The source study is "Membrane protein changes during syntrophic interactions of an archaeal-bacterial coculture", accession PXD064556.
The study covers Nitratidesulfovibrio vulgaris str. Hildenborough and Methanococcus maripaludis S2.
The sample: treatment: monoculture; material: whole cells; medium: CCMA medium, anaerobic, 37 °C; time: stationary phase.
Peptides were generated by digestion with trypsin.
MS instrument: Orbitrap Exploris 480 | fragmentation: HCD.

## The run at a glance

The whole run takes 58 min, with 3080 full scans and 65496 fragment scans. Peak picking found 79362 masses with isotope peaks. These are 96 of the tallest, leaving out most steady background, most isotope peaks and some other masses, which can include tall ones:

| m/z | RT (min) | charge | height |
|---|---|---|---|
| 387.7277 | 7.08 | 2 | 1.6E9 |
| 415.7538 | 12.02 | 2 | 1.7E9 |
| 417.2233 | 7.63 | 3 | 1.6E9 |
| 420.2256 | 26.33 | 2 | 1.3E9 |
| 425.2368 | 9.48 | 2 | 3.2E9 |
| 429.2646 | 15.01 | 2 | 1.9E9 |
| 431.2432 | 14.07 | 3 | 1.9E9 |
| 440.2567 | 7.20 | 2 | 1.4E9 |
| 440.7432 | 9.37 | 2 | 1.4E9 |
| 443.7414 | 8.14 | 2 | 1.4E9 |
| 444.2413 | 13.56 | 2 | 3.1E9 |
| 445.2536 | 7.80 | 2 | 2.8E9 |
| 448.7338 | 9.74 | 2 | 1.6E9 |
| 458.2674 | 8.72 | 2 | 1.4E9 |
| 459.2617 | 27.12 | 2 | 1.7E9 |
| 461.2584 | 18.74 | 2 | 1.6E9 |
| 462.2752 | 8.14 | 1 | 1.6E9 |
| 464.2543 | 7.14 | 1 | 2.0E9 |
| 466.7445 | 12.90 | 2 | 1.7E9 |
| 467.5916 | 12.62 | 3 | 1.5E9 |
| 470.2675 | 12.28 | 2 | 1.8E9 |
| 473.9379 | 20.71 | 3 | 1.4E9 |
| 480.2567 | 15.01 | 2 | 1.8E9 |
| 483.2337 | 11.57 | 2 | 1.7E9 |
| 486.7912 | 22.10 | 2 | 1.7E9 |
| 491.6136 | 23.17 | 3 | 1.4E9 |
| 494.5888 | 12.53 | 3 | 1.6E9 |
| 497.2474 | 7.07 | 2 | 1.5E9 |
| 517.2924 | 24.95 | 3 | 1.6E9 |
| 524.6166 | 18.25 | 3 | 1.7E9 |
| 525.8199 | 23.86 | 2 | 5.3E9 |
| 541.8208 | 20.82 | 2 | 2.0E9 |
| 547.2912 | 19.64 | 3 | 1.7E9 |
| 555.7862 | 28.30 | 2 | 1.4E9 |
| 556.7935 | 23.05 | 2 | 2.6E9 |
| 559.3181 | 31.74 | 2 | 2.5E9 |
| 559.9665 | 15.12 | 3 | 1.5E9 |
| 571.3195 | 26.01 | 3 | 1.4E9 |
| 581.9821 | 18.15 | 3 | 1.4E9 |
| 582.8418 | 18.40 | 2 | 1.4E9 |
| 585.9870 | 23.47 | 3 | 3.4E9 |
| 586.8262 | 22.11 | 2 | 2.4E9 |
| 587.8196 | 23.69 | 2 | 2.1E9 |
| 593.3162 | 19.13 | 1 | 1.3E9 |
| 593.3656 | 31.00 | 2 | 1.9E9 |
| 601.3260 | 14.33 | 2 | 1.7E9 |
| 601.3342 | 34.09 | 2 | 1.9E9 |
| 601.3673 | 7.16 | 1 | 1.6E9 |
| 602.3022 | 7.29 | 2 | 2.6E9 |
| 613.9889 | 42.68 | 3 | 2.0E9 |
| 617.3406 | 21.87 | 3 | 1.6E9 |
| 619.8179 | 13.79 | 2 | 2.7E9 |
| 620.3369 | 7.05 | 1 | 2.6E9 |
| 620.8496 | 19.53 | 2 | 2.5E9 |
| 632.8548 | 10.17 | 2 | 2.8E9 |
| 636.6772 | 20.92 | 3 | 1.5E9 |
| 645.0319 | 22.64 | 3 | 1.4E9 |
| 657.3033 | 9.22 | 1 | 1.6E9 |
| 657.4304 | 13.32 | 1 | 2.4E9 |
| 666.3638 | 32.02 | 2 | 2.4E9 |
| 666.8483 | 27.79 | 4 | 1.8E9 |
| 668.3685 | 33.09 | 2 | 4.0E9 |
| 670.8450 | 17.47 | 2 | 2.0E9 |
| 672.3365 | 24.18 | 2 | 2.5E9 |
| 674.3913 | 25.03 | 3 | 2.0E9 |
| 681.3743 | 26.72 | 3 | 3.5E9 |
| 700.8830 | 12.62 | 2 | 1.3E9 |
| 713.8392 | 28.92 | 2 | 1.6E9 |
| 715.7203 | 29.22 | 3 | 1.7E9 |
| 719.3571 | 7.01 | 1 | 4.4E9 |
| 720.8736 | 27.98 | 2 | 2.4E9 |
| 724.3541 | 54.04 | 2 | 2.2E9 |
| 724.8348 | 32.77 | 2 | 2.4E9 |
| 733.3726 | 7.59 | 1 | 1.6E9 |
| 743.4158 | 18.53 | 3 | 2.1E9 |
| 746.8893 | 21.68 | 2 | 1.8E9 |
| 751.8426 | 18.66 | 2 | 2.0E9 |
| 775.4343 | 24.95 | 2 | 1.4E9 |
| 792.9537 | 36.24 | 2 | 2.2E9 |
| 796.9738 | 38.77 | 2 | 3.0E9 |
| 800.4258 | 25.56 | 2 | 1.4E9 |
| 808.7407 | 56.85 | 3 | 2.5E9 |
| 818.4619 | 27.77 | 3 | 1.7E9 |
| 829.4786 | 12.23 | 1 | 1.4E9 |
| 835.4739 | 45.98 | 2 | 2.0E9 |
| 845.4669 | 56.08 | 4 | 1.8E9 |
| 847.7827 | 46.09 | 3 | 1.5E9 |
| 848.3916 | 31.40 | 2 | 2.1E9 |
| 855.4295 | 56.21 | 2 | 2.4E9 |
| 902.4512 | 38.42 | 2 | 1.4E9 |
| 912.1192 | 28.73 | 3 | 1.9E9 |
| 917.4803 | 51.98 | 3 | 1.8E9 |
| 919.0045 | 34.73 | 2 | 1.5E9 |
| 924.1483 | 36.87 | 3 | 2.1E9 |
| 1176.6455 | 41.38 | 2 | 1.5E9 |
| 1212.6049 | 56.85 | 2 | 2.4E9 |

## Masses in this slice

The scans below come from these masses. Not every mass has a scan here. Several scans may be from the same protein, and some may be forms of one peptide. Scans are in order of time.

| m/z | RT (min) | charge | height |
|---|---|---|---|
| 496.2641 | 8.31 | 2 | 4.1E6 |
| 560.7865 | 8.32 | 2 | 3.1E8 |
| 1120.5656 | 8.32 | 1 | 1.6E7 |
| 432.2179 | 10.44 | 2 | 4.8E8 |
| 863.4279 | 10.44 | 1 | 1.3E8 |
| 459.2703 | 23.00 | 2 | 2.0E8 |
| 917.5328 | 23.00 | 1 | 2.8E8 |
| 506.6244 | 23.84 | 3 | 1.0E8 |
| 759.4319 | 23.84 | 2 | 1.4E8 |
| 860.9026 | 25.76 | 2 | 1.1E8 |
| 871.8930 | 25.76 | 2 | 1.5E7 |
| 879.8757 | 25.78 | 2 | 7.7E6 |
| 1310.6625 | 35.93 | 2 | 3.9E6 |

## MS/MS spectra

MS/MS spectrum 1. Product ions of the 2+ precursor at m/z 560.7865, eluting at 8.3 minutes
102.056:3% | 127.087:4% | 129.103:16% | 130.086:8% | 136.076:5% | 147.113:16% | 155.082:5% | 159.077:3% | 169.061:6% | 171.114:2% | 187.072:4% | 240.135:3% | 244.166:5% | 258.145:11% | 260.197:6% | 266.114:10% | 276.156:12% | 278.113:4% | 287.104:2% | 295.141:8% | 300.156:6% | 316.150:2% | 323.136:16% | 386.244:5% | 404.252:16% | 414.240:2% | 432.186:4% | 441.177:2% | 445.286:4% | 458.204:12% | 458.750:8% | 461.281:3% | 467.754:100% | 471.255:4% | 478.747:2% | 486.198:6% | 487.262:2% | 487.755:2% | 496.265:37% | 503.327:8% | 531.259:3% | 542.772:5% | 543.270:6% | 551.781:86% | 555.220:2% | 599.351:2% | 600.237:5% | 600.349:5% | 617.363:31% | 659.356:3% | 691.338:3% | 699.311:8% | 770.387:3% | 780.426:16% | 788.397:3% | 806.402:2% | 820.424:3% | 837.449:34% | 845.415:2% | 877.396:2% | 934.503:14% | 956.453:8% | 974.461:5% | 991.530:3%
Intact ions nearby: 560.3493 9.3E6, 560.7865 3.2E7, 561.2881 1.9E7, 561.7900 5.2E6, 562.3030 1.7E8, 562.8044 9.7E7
Explained peaks:
147.113 y1
276.156 y2
404.252 y3
617.363 y5
780.426 y6
837.449 y7
934.503 y8
467.754 y8^2+
991.530 y9
496.265 y9^2+
187.072 b2
845.415 b8
974.461 b9
129.103 y1-H2O
130.086 y1-NH3
258.145 y2-H2O
386.244 y3-H2O
599.351 y5-H2O
820.424 y7-NH3
458.750 y8-H2O^2+
487.262 y9-H2O^2+
487.755 y9-NH3^2+
169.061 b2-H2O
266.114 b3-H2O
323.136 b4-H2O
486.198 b5-H2O
600.237 b6-H2O
699.311 b7-H2O
956.453 b9-H2O
102.056 a1
159.077 a2
551.781 precursor-H2O^2+
127.087 internal GP-CO
155.082 internal GP
278.113 internal YN
432.186 internal PGYN
471.255 internal NVKE
531.259 internal PGYNV
659.356 internal PGYNVK
136.076 immonium Y
Sequence: EGPGYNVKEK
Match confidence: 99%

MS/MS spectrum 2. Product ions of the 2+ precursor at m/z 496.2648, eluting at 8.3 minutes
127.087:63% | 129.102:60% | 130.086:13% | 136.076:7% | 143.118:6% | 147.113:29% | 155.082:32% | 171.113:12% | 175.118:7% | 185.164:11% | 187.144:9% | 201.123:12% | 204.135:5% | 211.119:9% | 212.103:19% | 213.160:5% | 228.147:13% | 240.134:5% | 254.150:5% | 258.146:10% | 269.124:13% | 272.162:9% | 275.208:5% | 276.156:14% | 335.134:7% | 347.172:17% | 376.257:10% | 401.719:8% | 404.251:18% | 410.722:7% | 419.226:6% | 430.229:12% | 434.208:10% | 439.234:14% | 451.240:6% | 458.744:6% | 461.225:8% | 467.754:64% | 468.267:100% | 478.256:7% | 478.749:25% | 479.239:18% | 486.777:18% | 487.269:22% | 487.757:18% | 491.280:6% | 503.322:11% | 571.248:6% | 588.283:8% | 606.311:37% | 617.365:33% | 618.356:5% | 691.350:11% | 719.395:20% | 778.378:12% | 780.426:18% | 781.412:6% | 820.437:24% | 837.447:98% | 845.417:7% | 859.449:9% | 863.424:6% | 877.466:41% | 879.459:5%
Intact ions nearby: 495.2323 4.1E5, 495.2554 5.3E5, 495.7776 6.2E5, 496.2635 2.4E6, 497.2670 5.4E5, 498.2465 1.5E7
Relative to scan 1, this peptide measures about 129.04 Da lighter. The two peak together, so the shorter may have broken off the longer in the ion source. Recurring here: scan 1's y1, y2, y3, y5, y6, y7 and y8^2+. Moved by the same mass: that scan's b9 to 845.417 (b8 here).
Explained peaks:
147.113 y1
276.156 y2
404.251 y3
503.322 y4
617.365 y5
780.426 y6
837.447 y7
419.226 y7^2+
467.754 y8^2+
155.082 b2
212.103 b3
588.283 b6
845.417 b8
129.102 y1-H2O
130.086 y1-NH3
258.146 y2-H2O
458.744 y8-H2O^2+
571.248 b6-NH3
127.087 a2
487.757 precursor-NH3^2+
335.134 internal GYN
434.208 internal GYNV
136.076 immonium Y
Sequence: GPGYNVKEK
Match confidence: 99%

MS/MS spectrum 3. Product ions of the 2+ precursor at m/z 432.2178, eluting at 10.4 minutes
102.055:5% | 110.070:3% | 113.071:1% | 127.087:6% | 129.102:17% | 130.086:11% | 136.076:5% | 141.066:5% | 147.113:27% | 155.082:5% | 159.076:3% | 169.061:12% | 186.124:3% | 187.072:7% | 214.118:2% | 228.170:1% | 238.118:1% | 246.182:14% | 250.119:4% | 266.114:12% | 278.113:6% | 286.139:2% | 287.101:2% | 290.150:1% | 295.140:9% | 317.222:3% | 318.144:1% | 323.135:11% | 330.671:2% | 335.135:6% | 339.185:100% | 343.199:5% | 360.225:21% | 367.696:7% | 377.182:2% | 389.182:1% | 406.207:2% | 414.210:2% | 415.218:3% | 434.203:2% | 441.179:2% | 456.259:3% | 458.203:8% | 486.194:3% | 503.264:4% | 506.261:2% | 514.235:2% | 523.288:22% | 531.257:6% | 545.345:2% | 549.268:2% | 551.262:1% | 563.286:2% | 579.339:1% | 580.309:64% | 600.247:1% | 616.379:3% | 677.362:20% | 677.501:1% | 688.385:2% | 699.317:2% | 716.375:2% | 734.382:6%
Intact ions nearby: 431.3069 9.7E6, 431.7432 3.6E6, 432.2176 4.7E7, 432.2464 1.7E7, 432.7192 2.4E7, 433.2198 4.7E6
Against scan 1, this peptide measures about 257.14 Da lighter. The peaks in common include scan 1's b2 and y1. Shifted by that mass, divided by the ion's charge: scan 1's y5 to 360.225 (y3 here), y6 to 523.288 (y4 here), y7 to 580.309 (y5 here), y8 to 677.362 (y6 here), y8^2+ to 339.185 (y6^2+ here).
Explained peaks:
147.113 y1
246.182 y2
360.225 y3
523.288 y4
580.309 y5
677.362 y6
339.185 y6^2+
734.382 y7
367.696 y7^2+
187.072 b2
129.102 y1-H2O
130.086 y1-NH3
228.170 y2-H2O
343.199 y3-NH3
506.261 y4-NH3
563.286 y5-NH3
330.671 y6-NH3^2+
169.061 b2-H2O
266.114 b3-H2O
323.135 b4-H2O
486.194 b5-H2O
600.247 b6-H2O
699.317 b7-H2O
102.055 a1
159.076 a2
127.087 internal GP-CO
155.082 internal GP
186.124 internal NV-CO
214.118 internal NV
250.119 internal YN-CO
278.113 internal YN
318.144 internal PGY
335.135 internal GYN
377.182 internal YNV
434.203 internal GYNV
531.257 internal PGYNV
136.076 immonium Y
Sequence: EGPGYNVK
Match confidence: 99%

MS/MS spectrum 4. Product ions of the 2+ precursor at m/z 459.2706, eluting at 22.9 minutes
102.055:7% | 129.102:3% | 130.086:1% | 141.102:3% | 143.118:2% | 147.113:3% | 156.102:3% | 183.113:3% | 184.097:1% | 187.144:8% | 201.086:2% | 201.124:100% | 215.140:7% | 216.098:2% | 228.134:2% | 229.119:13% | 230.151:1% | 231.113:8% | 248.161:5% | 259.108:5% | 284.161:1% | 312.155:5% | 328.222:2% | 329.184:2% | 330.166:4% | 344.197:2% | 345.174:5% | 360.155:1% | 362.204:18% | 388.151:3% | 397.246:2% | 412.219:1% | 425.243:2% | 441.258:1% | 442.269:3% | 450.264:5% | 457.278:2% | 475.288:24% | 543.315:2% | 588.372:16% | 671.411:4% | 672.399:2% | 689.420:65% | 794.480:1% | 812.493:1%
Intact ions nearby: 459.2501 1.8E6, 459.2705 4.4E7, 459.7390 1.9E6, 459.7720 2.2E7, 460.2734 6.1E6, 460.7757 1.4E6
Explained peaks:
147.113 y1
248.161 y2
362.204 y3
475.288 y4
588.372 y5
689.420 y6
229.119 b2
330.166 b3
129.102 y1-H2O
130.086 y1-NH3
230.151 y2-H2O
344.197 y3-H2O
345.174 y3-NH3
457.278 y4-H2O
671.411 y6-H2O
672.399 y6-NH3
312.155 b3-H2O
425.243 b4-H2O
201.124 a2
450.264 precursor-H2O^2+
187.144 internal IT-CO
215.140 internal IT
216.098 internal NT
228.134 internal IN
328.222 internal ITL
329.184 internal INT
442.269 internal TLIN
Sequence: DITLINTK
Match confidence: 99%

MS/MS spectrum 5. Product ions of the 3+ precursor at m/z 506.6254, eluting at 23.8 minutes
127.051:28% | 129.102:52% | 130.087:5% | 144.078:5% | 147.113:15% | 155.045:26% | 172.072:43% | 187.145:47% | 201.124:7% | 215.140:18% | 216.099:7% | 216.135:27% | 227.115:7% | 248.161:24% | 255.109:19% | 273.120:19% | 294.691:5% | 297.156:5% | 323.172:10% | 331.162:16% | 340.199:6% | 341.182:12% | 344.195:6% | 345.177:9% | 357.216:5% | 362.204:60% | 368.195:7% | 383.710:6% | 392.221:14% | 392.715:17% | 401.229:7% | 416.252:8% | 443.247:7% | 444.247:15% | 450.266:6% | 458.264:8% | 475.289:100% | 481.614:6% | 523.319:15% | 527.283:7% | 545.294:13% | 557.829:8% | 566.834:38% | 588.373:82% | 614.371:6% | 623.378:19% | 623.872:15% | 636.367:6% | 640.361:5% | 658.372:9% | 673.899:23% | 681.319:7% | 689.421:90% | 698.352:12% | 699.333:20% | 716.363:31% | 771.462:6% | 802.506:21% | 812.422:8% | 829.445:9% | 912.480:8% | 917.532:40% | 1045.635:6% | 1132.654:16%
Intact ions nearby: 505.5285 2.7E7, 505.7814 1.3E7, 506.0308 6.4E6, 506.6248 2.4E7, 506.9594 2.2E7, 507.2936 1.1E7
Against scan 4, the neutral mass is about 600.33 Da heavier. The peaks in common include that scan's y1, y2, y3, y4, y5 and y6. Shifted by that mass: that scan's b2 to 829.445 (b8 here).
Explained peaks:
147.113 y1
248.161 y2
362.204 y3
475.289 y4
588.373 y5
294.691 y5^2+
689.421 y6
802.506 y7
917.532 y8
1045.635 y9
523.319 y9^2+
1132.654 y10
566.834 y10^2+
623.378 y11^2+
673.899 y12^2+
172.072 b2
273.120 b3
716.363 b7
829.445 b8
129.102 y1-H2O
130.087 y1-NH3
344.195 y3-H2O
345.177 y3-NH3
458.264 y4-NH3
450.266 y8-H2O^2+
557.829 y10-H2O^2+
614.371 y11-H2O^2+
155.045 b2-NH3
255.109 b3-H2O
368.195 b4-H2O
698.352 b7-H2O
699.333 b7-NH3
812.422 b8-NH3
912.480 b9-H2O
144.078 a2
187.145 internal TI-CO
201.124 internal IS
215.140 internal TI
216.099 internal NT
216.135 internal SK
331.162 internal SKD
357.216 internal KDI
444.247 internal ISKD
Sequence: GNTISKDITLINTK
Match confidence: 99%

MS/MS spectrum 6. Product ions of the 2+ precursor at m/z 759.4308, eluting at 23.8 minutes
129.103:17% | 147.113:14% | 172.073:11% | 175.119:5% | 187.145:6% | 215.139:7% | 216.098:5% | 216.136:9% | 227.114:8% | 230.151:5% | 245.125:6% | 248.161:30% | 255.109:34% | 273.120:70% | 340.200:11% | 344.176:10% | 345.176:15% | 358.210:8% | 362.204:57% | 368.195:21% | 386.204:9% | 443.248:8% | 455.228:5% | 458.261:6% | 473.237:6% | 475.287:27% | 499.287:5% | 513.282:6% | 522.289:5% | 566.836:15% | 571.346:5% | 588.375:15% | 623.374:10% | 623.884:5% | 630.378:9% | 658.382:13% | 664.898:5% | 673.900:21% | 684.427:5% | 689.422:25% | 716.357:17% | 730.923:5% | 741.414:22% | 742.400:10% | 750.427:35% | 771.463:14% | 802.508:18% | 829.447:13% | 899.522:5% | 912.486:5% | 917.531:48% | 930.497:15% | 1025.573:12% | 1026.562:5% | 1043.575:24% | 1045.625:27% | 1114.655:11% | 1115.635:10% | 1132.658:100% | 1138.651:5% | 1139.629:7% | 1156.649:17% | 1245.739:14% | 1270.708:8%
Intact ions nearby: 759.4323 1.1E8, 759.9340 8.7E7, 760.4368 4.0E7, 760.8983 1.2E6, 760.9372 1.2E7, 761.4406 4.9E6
Same neutral mass as scan 5, in a different charge state and at about the same time. Recurring here: scan 5's y6, y7, y8, y9, y10, y10^2+, y11^2+ and y12^2+.
Explained peaks:
147.113 y1
248.161 y2
362.204 y3
475.287 y4
588.375 y5
689.422 y6
802.508 y7
917.531 y8
1045.625 y9
1132.658 y10
566.836 y10^2+
1245.739 y11
623.374 y11^2+
673.900 y12^2+
730.923 y13^2+
172.073 b2
273.120 b3
386.204 b4
473.237 b5
716.357 b7
829.447 b8
930.497 b9
1043.575 b10
522.289 b10^2+
1156.649 b11
1270.708 b12
129.103 y1-H2O
230.151 y2-H2O
345.176 y3-NH3
458.261 y4-NH3
571.346 y5-NH3
899.522 y8-H2O
1114.655 y10-H2O
1115.635 y10-NH3
664.898 y12-H2O^2+
255.109 b3-H2O
368.195 b4-H2O
455.228 b5-H2O
912.486 b9-H2O
1025.573 b10-H2O
1026.562 b10-NH3
513.282 b10-H2O^2+
1138.651 b11-H2O
1139.629 b11-NH3
245.125 a3
358.210 a4
750.427 precursor-H2O^2+
187.145 internal TI-CO
215.139 internal TI
216.098 internal NT
216.136 internal SK
443.248 internal DITL
Sequence: GNTISKDITLINTK
Match confidence: 99%

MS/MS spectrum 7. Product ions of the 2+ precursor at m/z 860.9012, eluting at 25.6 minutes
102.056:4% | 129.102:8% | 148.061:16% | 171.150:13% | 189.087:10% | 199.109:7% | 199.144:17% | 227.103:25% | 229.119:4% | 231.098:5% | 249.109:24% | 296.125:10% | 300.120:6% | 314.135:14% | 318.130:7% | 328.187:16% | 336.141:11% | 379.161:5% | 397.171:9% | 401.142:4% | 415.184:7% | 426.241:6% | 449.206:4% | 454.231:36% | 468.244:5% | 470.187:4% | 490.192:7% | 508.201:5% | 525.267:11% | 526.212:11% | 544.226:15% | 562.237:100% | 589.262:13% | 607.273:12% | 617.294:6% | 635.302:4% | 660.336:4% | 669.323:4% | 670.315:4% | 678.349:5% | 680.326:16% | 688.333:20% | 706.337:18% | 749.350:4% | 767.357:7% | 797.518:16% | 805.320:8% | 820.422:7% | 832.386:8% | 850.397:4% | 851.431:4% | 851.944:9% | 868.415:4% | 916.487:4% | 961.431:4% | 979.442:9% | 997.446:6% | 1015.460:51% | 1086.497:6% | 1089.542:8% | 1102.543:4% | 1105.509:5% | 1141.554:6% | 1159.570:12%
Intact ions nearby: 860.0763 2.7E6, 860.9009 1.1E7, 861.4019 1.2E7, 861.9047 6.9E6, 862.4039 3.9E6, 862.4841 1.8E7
Explained peaks:
148.061 y1
249.109 y2
336.141 y3
562.237 y5
805.320 y8
1015.460 y10
1086.497 y11
199.144 b2
328.187 b3
635.302 b6
706.337 b7
916.487 b9
1159.570 b12
231.098 y2-H2O
318.130 y3-H2O
544.226 y5-H2O
997.446 y10-H2O
617.294 b6-H2O
688.333 b7-H2O
1141.554 b12-H2O
171.150 a2
678.349 a7
189.087 internal ST
199.109 internal EP-CO
227.103 internal EP
229.119 internal VE
296.125 internal PES-H2O
314.135 internal PES
379.161 internal YGSA
415.184 internal PEST
449.206 internal VEYG
454.231 internal PLGGE
102.056 immonium E
Sequence: VVEYGSAPLGGEPESTE
Match confidence: 99%

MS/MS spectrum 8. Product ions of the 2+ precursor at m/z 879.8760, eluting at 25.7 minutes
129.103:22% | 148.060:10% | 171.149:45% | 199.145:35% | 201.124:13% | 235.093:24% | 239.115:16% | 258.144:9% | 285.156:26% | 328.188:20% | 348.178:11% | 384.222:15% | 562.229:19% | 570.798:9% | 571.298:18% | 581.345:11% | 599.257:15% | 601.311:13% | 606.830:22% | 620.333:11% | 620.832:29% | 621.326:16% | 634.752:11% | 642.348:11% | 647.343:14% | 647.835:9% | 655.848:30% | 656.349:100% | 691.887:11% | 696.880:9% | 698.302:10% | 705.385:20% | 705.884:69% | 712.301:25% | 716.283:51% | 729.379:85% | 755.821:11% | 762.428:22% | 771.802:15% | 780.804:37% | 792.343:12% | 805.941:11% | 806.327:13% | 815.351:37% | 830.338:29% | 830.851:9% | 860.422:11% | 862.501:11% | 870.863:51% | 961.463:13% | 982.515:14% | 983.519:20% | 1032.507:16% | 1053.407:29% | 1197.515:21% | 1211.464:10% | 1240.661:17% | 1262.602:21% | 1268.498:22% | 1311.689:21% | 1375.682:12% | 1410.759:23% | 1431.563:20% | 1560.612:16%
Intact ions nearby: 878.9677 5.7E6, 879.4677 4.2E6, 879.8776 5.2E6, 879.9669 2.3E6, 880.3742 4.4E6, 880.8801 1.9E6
Explained peaks:
148.060 y1
1053.407 y10
1211.464 y12
1268.498 y13
1431.563 y14
1560.612 y15
199.145 b2
328.188 b3
1197.515 b12
171.149 a2
870.863 precursor-H2O^2+
Sequence: VVEYGSAPLGGEPESTE, carrying a calcium ion in place of two protons (+37.947 Da) at an undetermined site
Match confidence: 40%

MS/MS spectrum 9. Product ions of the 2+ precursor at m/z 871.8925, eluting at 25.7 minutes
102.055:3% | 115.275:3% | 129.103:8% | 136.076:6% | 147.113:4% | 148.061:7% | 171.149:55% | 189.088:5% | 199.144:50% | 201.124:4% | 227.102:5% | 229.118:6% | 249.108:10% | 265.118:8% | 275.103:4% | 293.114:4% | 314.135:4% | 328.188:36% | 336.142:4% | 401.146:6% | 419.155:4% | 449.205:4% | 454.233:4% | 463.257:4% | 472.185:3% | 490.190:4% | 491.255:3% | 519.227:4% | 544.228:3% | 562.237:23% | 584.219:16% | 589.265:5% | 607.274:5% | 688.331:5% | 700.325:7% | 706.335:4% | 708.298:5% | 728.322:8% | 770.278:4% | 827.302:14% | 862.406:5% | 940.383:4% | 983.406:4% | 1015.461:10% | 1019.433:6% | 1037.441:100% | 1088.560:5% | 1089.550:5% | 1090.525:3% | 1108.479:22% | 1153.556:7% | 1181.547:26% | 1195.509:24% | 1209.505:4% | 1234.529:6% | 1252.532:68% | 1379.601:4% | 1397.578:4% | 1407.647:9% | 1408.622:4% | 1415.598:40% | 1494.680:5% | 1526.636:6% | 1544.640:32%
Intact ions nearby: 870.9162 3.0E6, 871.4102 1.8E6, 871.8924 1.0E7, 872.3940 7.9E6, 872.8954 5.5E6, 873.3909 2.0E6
Against scan 7, this peptide measures about 21.98 Da heavier. The peaks in common include scan 7's b2, b3, y1, y2 and y3. Shifted by that mass: that scan's y5 to 584.219, y8 to 827.302, y10 to 1037.441, y11 to 1108.479.
Explained peaks:
148.061 y1
249.108 y2
336.142 y3
584.219 y5
770.278 y7
827.302 y8
940.383 y9
1037.441 y10
1108.479 y11
1195.509 y12
1252.532 y13
1415.598 y14
1544.640 y15
199.144 b2
328.188 b3
491.255 b4
1407.647 b14
1494.680 b15
1019.433 y10-H2O
1234.529 y13-H2O
1397.578 y14-H2O
1526.636 y15-H2O
688.331 b7-H2O
171.149 a2
463.257 a4
189.088 internal ST
201.124 internal VE-CO
227.102 internal EP
229.118 internal VE
265.118 internal EY-CO
275.103 internal EY-H2O
293.114 internal EY
449.205 internal VEYG
454.233 internal PLGGE
102.055 immonium E
136.076 immonium Y
Sequence: VVEYGSAPLGGEPESTE and a sodium ion in place of a proton (+21.982 Da), position not fixed by the fragments
Match confidence: 90%

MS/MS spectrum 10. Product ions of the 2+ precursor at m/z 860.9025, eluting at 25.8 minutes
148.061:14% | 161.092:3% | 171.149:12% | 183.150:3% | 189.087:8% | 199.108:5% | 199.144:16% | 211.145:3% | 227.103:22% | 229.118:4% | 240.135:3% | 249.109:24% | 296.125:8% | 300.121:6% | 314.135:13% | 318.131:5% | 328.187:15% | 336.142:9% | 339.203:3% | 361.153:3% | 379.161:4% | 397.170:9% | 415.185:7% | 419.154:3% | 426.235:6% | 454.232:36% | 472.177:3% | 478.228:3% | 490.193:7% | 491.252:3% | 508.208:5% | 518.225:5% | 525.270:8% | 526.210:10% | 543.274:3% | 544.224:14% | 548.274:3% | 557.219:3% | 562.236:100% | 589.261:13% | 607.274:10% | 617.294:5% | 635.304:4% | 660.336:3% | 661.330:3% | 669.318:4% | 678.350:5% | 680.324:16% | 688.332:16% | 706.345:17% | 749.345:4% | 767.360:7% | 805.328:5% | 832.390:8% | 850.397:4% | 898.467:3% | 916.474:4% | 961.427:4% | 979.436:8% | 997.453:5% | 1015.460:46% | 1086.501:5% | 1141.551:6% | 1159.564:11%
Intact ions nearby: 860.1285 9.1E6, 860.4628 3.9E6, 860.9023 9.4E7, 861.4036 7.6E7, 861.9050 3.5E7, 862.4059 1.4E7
Same precursor as scan 7 and at about the same time. The peaks in common include that scan's b12, y1, y2, y3, y5, y8, y10 and y11.
Explained peaks:
148.061 y1
249.109 y2
336.142 y3
562.236 y5
805.328 y8
1015.460 y10
1086.501 y11
199.144 b2
328.187 b3
491.252 b4
548.274 b5
635.304 b6
706.345 b7
916.474 b9
1159.564 b12
318.131 y3-H2O
544.224 y5-H2O
997.453 y10-H2O
617.294 b6-H2O
688.332 b7-H2O
898.467 b9-H2O
1141.551 b12-H2O
171.149 a2
678.350 a7
161.092 internal ST-CO
183.150 internal PL-CO
189.087 internal ST
199.108 internal EP-CO
211.145 internal PL
227.103 internal EP
229.118 internal VE
296.125 internal PES-H2O
314.135 internal PES
339.203 internal APLG
379.161 internal YGSA
415.185 internal PEST
454.232 internal PLGGE
Sequence: VVEYGSAPLGGEPESTE
Match confidence: 99%

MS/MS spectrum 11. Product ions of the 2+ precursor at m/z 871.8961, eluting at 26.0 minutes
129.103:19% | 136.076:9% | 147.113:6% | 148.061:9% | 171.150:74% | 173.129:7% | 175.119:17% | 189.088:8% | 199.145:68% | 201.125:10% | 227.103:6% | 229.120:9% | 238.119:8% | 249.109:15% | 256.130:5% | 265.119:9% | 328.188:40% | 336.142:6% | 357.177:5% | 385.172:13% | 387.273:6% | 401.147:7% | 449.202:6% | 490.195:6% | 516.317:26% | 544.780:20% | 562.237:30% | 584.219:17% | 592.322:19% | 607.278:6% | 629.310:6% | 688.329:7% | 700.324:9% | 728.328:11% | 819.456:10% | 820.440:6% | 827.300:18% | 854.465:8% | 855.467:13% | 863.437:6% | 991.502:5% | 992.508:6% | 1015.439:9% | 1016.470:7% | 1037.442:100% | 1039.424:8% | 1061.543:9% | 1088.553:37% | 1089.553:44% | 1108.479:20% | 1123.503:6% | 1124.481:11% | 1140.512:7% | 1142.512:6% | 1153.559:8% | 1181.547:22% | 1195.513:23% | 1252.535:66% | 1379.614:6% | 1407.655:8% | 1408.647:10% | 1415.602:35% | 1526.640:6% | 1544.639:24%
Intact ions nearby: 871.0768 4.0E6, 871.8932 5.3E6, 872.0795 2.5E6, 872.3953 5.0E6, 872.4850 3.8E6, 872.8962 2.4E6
The same precursor as scan 9 and at about the same time. A modification may sit on another residue here, which would move the fragments between the two sites. Shared peaks include scan 9's y3, y8, y10, y11, y12, y13, y14 and y15.
Explained peaks:
148.061 y1
249.109 y2
336.142 y3
562.237 y5
827.300 y8
1037.442 y10
1108.479 y11
1195.513 y12
1252.535 y13
1415.602 y14
1544.639 y15
199.145 b2
328.188 b3
1181.547 b12
1407.655 b14
1526.640 y15-H2O
688.329 b7-H2O
171.150 a2
1153.559 a12
189.088 internal ST
201.125 internal VE-CO
227.103 internal PE
229.120 internal VE
238.119 internal SAP-H2O
256.130 internal SAP
449.202 internal VEYG
136.076 immonium Y
1408.647 b14 isotope
Sequence: VVEYGSAPLGGEPESTE, carrying a sodium ion in place of a proton (+21.982 Da) at an undetermined site
Match confidence: 90%

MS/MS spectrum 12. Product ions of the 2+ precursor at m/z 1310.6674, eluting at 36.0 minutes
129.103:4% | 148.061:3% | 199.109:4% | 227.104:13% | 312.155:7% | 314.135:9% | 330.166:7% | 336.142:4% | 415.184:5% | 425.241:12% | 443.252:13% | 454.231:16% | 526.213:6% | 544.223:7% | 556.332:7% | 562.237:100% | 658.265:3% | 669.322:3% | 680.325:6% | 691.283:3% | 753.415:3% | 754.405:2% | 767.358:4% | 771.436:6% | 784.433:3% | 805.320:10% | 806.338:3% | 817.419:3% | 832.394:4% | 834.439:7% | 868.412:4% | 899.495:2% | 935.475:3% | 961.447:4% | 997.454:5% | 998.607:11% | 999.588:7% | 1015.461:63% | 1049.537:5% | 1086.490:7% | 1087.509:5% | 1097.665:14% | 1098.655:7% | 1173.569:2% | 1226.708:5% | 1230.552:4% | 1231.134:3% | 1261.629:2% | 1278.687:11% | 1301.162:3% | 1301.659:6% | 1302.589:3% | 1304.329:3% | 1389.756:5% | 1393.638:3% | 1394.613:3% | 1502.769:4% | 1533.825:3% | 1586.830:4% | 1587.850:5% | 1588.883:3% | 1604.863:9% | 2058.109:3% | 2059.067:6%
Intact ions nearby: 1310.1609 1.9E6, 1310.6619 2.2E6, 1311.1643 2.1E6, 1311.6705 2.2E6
Explained peaks:
148.061 y1
336.142 y3
562.237 y5
691.283 y6
805.320 y8
1015.461 y10
1086.490 y11
1230.552 y13
1393.638 y14
330.166 b3
443.252 b4
556.332 b5
771.436 b7
998.607 b9
1097.665 b10
1226.708 b11
1389.756 b12
1533.825 b14
1604.863 b15
2058.109 b20
544.223 y5-H2O
997.454 y10-H2O
312.155 b3-H2O
425.241 b4-H2O
753.415 b7-H2O
754.405 b7-NH3
1586.830 b15-H2O
1587.850 b15-NH3
899.495 b17-NH3^2+
1301.162 precursor-H2O^2+
1301.659 precursor-NH3^2+
199.109 internal EP-CO
227.104 internal EP
314.135 internal PES
415.184 internal PEST
454.231 internal PLGGE
Sequence: DITLINTKVVEYGSAPLGGEPESTE selected as M+1
Match confidence: 99%

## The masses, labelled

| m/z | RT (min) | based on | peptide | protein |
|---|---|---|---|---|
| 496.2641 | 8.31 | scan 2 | GPGYNVKEK | rps6e |
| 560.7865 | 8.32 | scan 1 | EGPGYNVKEK | rps6e |
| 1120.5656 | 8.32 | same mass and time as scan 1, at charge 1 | EGPGYNVKEK | rps6e |
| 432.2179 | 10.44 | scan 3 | EGPGYNVK | rps6e |
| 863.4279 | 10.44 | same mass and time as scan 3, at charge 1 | EGPGYNVK | rps6e |
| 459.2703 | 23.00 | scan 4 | DITLINTK | rps6e |
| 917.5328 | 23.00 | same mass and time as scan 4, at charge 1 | DITLINTK | rps6e |
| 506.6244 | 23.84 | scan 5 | GNTISKDITLINTK | rps6e |
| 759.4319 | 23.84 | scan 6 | GNTISKDITLINTK | rps6e |
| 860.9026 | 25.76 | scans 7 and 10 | VVEYGSAPLGGEPESTE | rps6e |
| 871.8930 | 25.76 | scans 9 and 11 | VVEYGSAPLGGEPESTE + a sodium ion in place of a proton (+21.982 Da) (site open) | rps6e |
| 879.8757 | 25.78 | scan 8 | VVEYGSAPLGGEPESTE + a calcium ion in place of two protons (+37.947 Da) (site open) (only a guess) | rps6e, if the peptide is right |
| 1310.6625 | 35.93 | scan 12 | DITLINTKVVEYGSAPLGGEPESTE selected as M+1 | rps6e |

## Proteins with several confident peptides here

- Scans 1, 2, 3, 4, 5, 6, 7, 9, 10, 11 and 12: 7 peptides of Small ribosomal subunit protein eS6 (rps6e, Q6LXY7). These scans cover residues 75-84 and 94-124 of its 124 residues. Scan 8 may belong here too.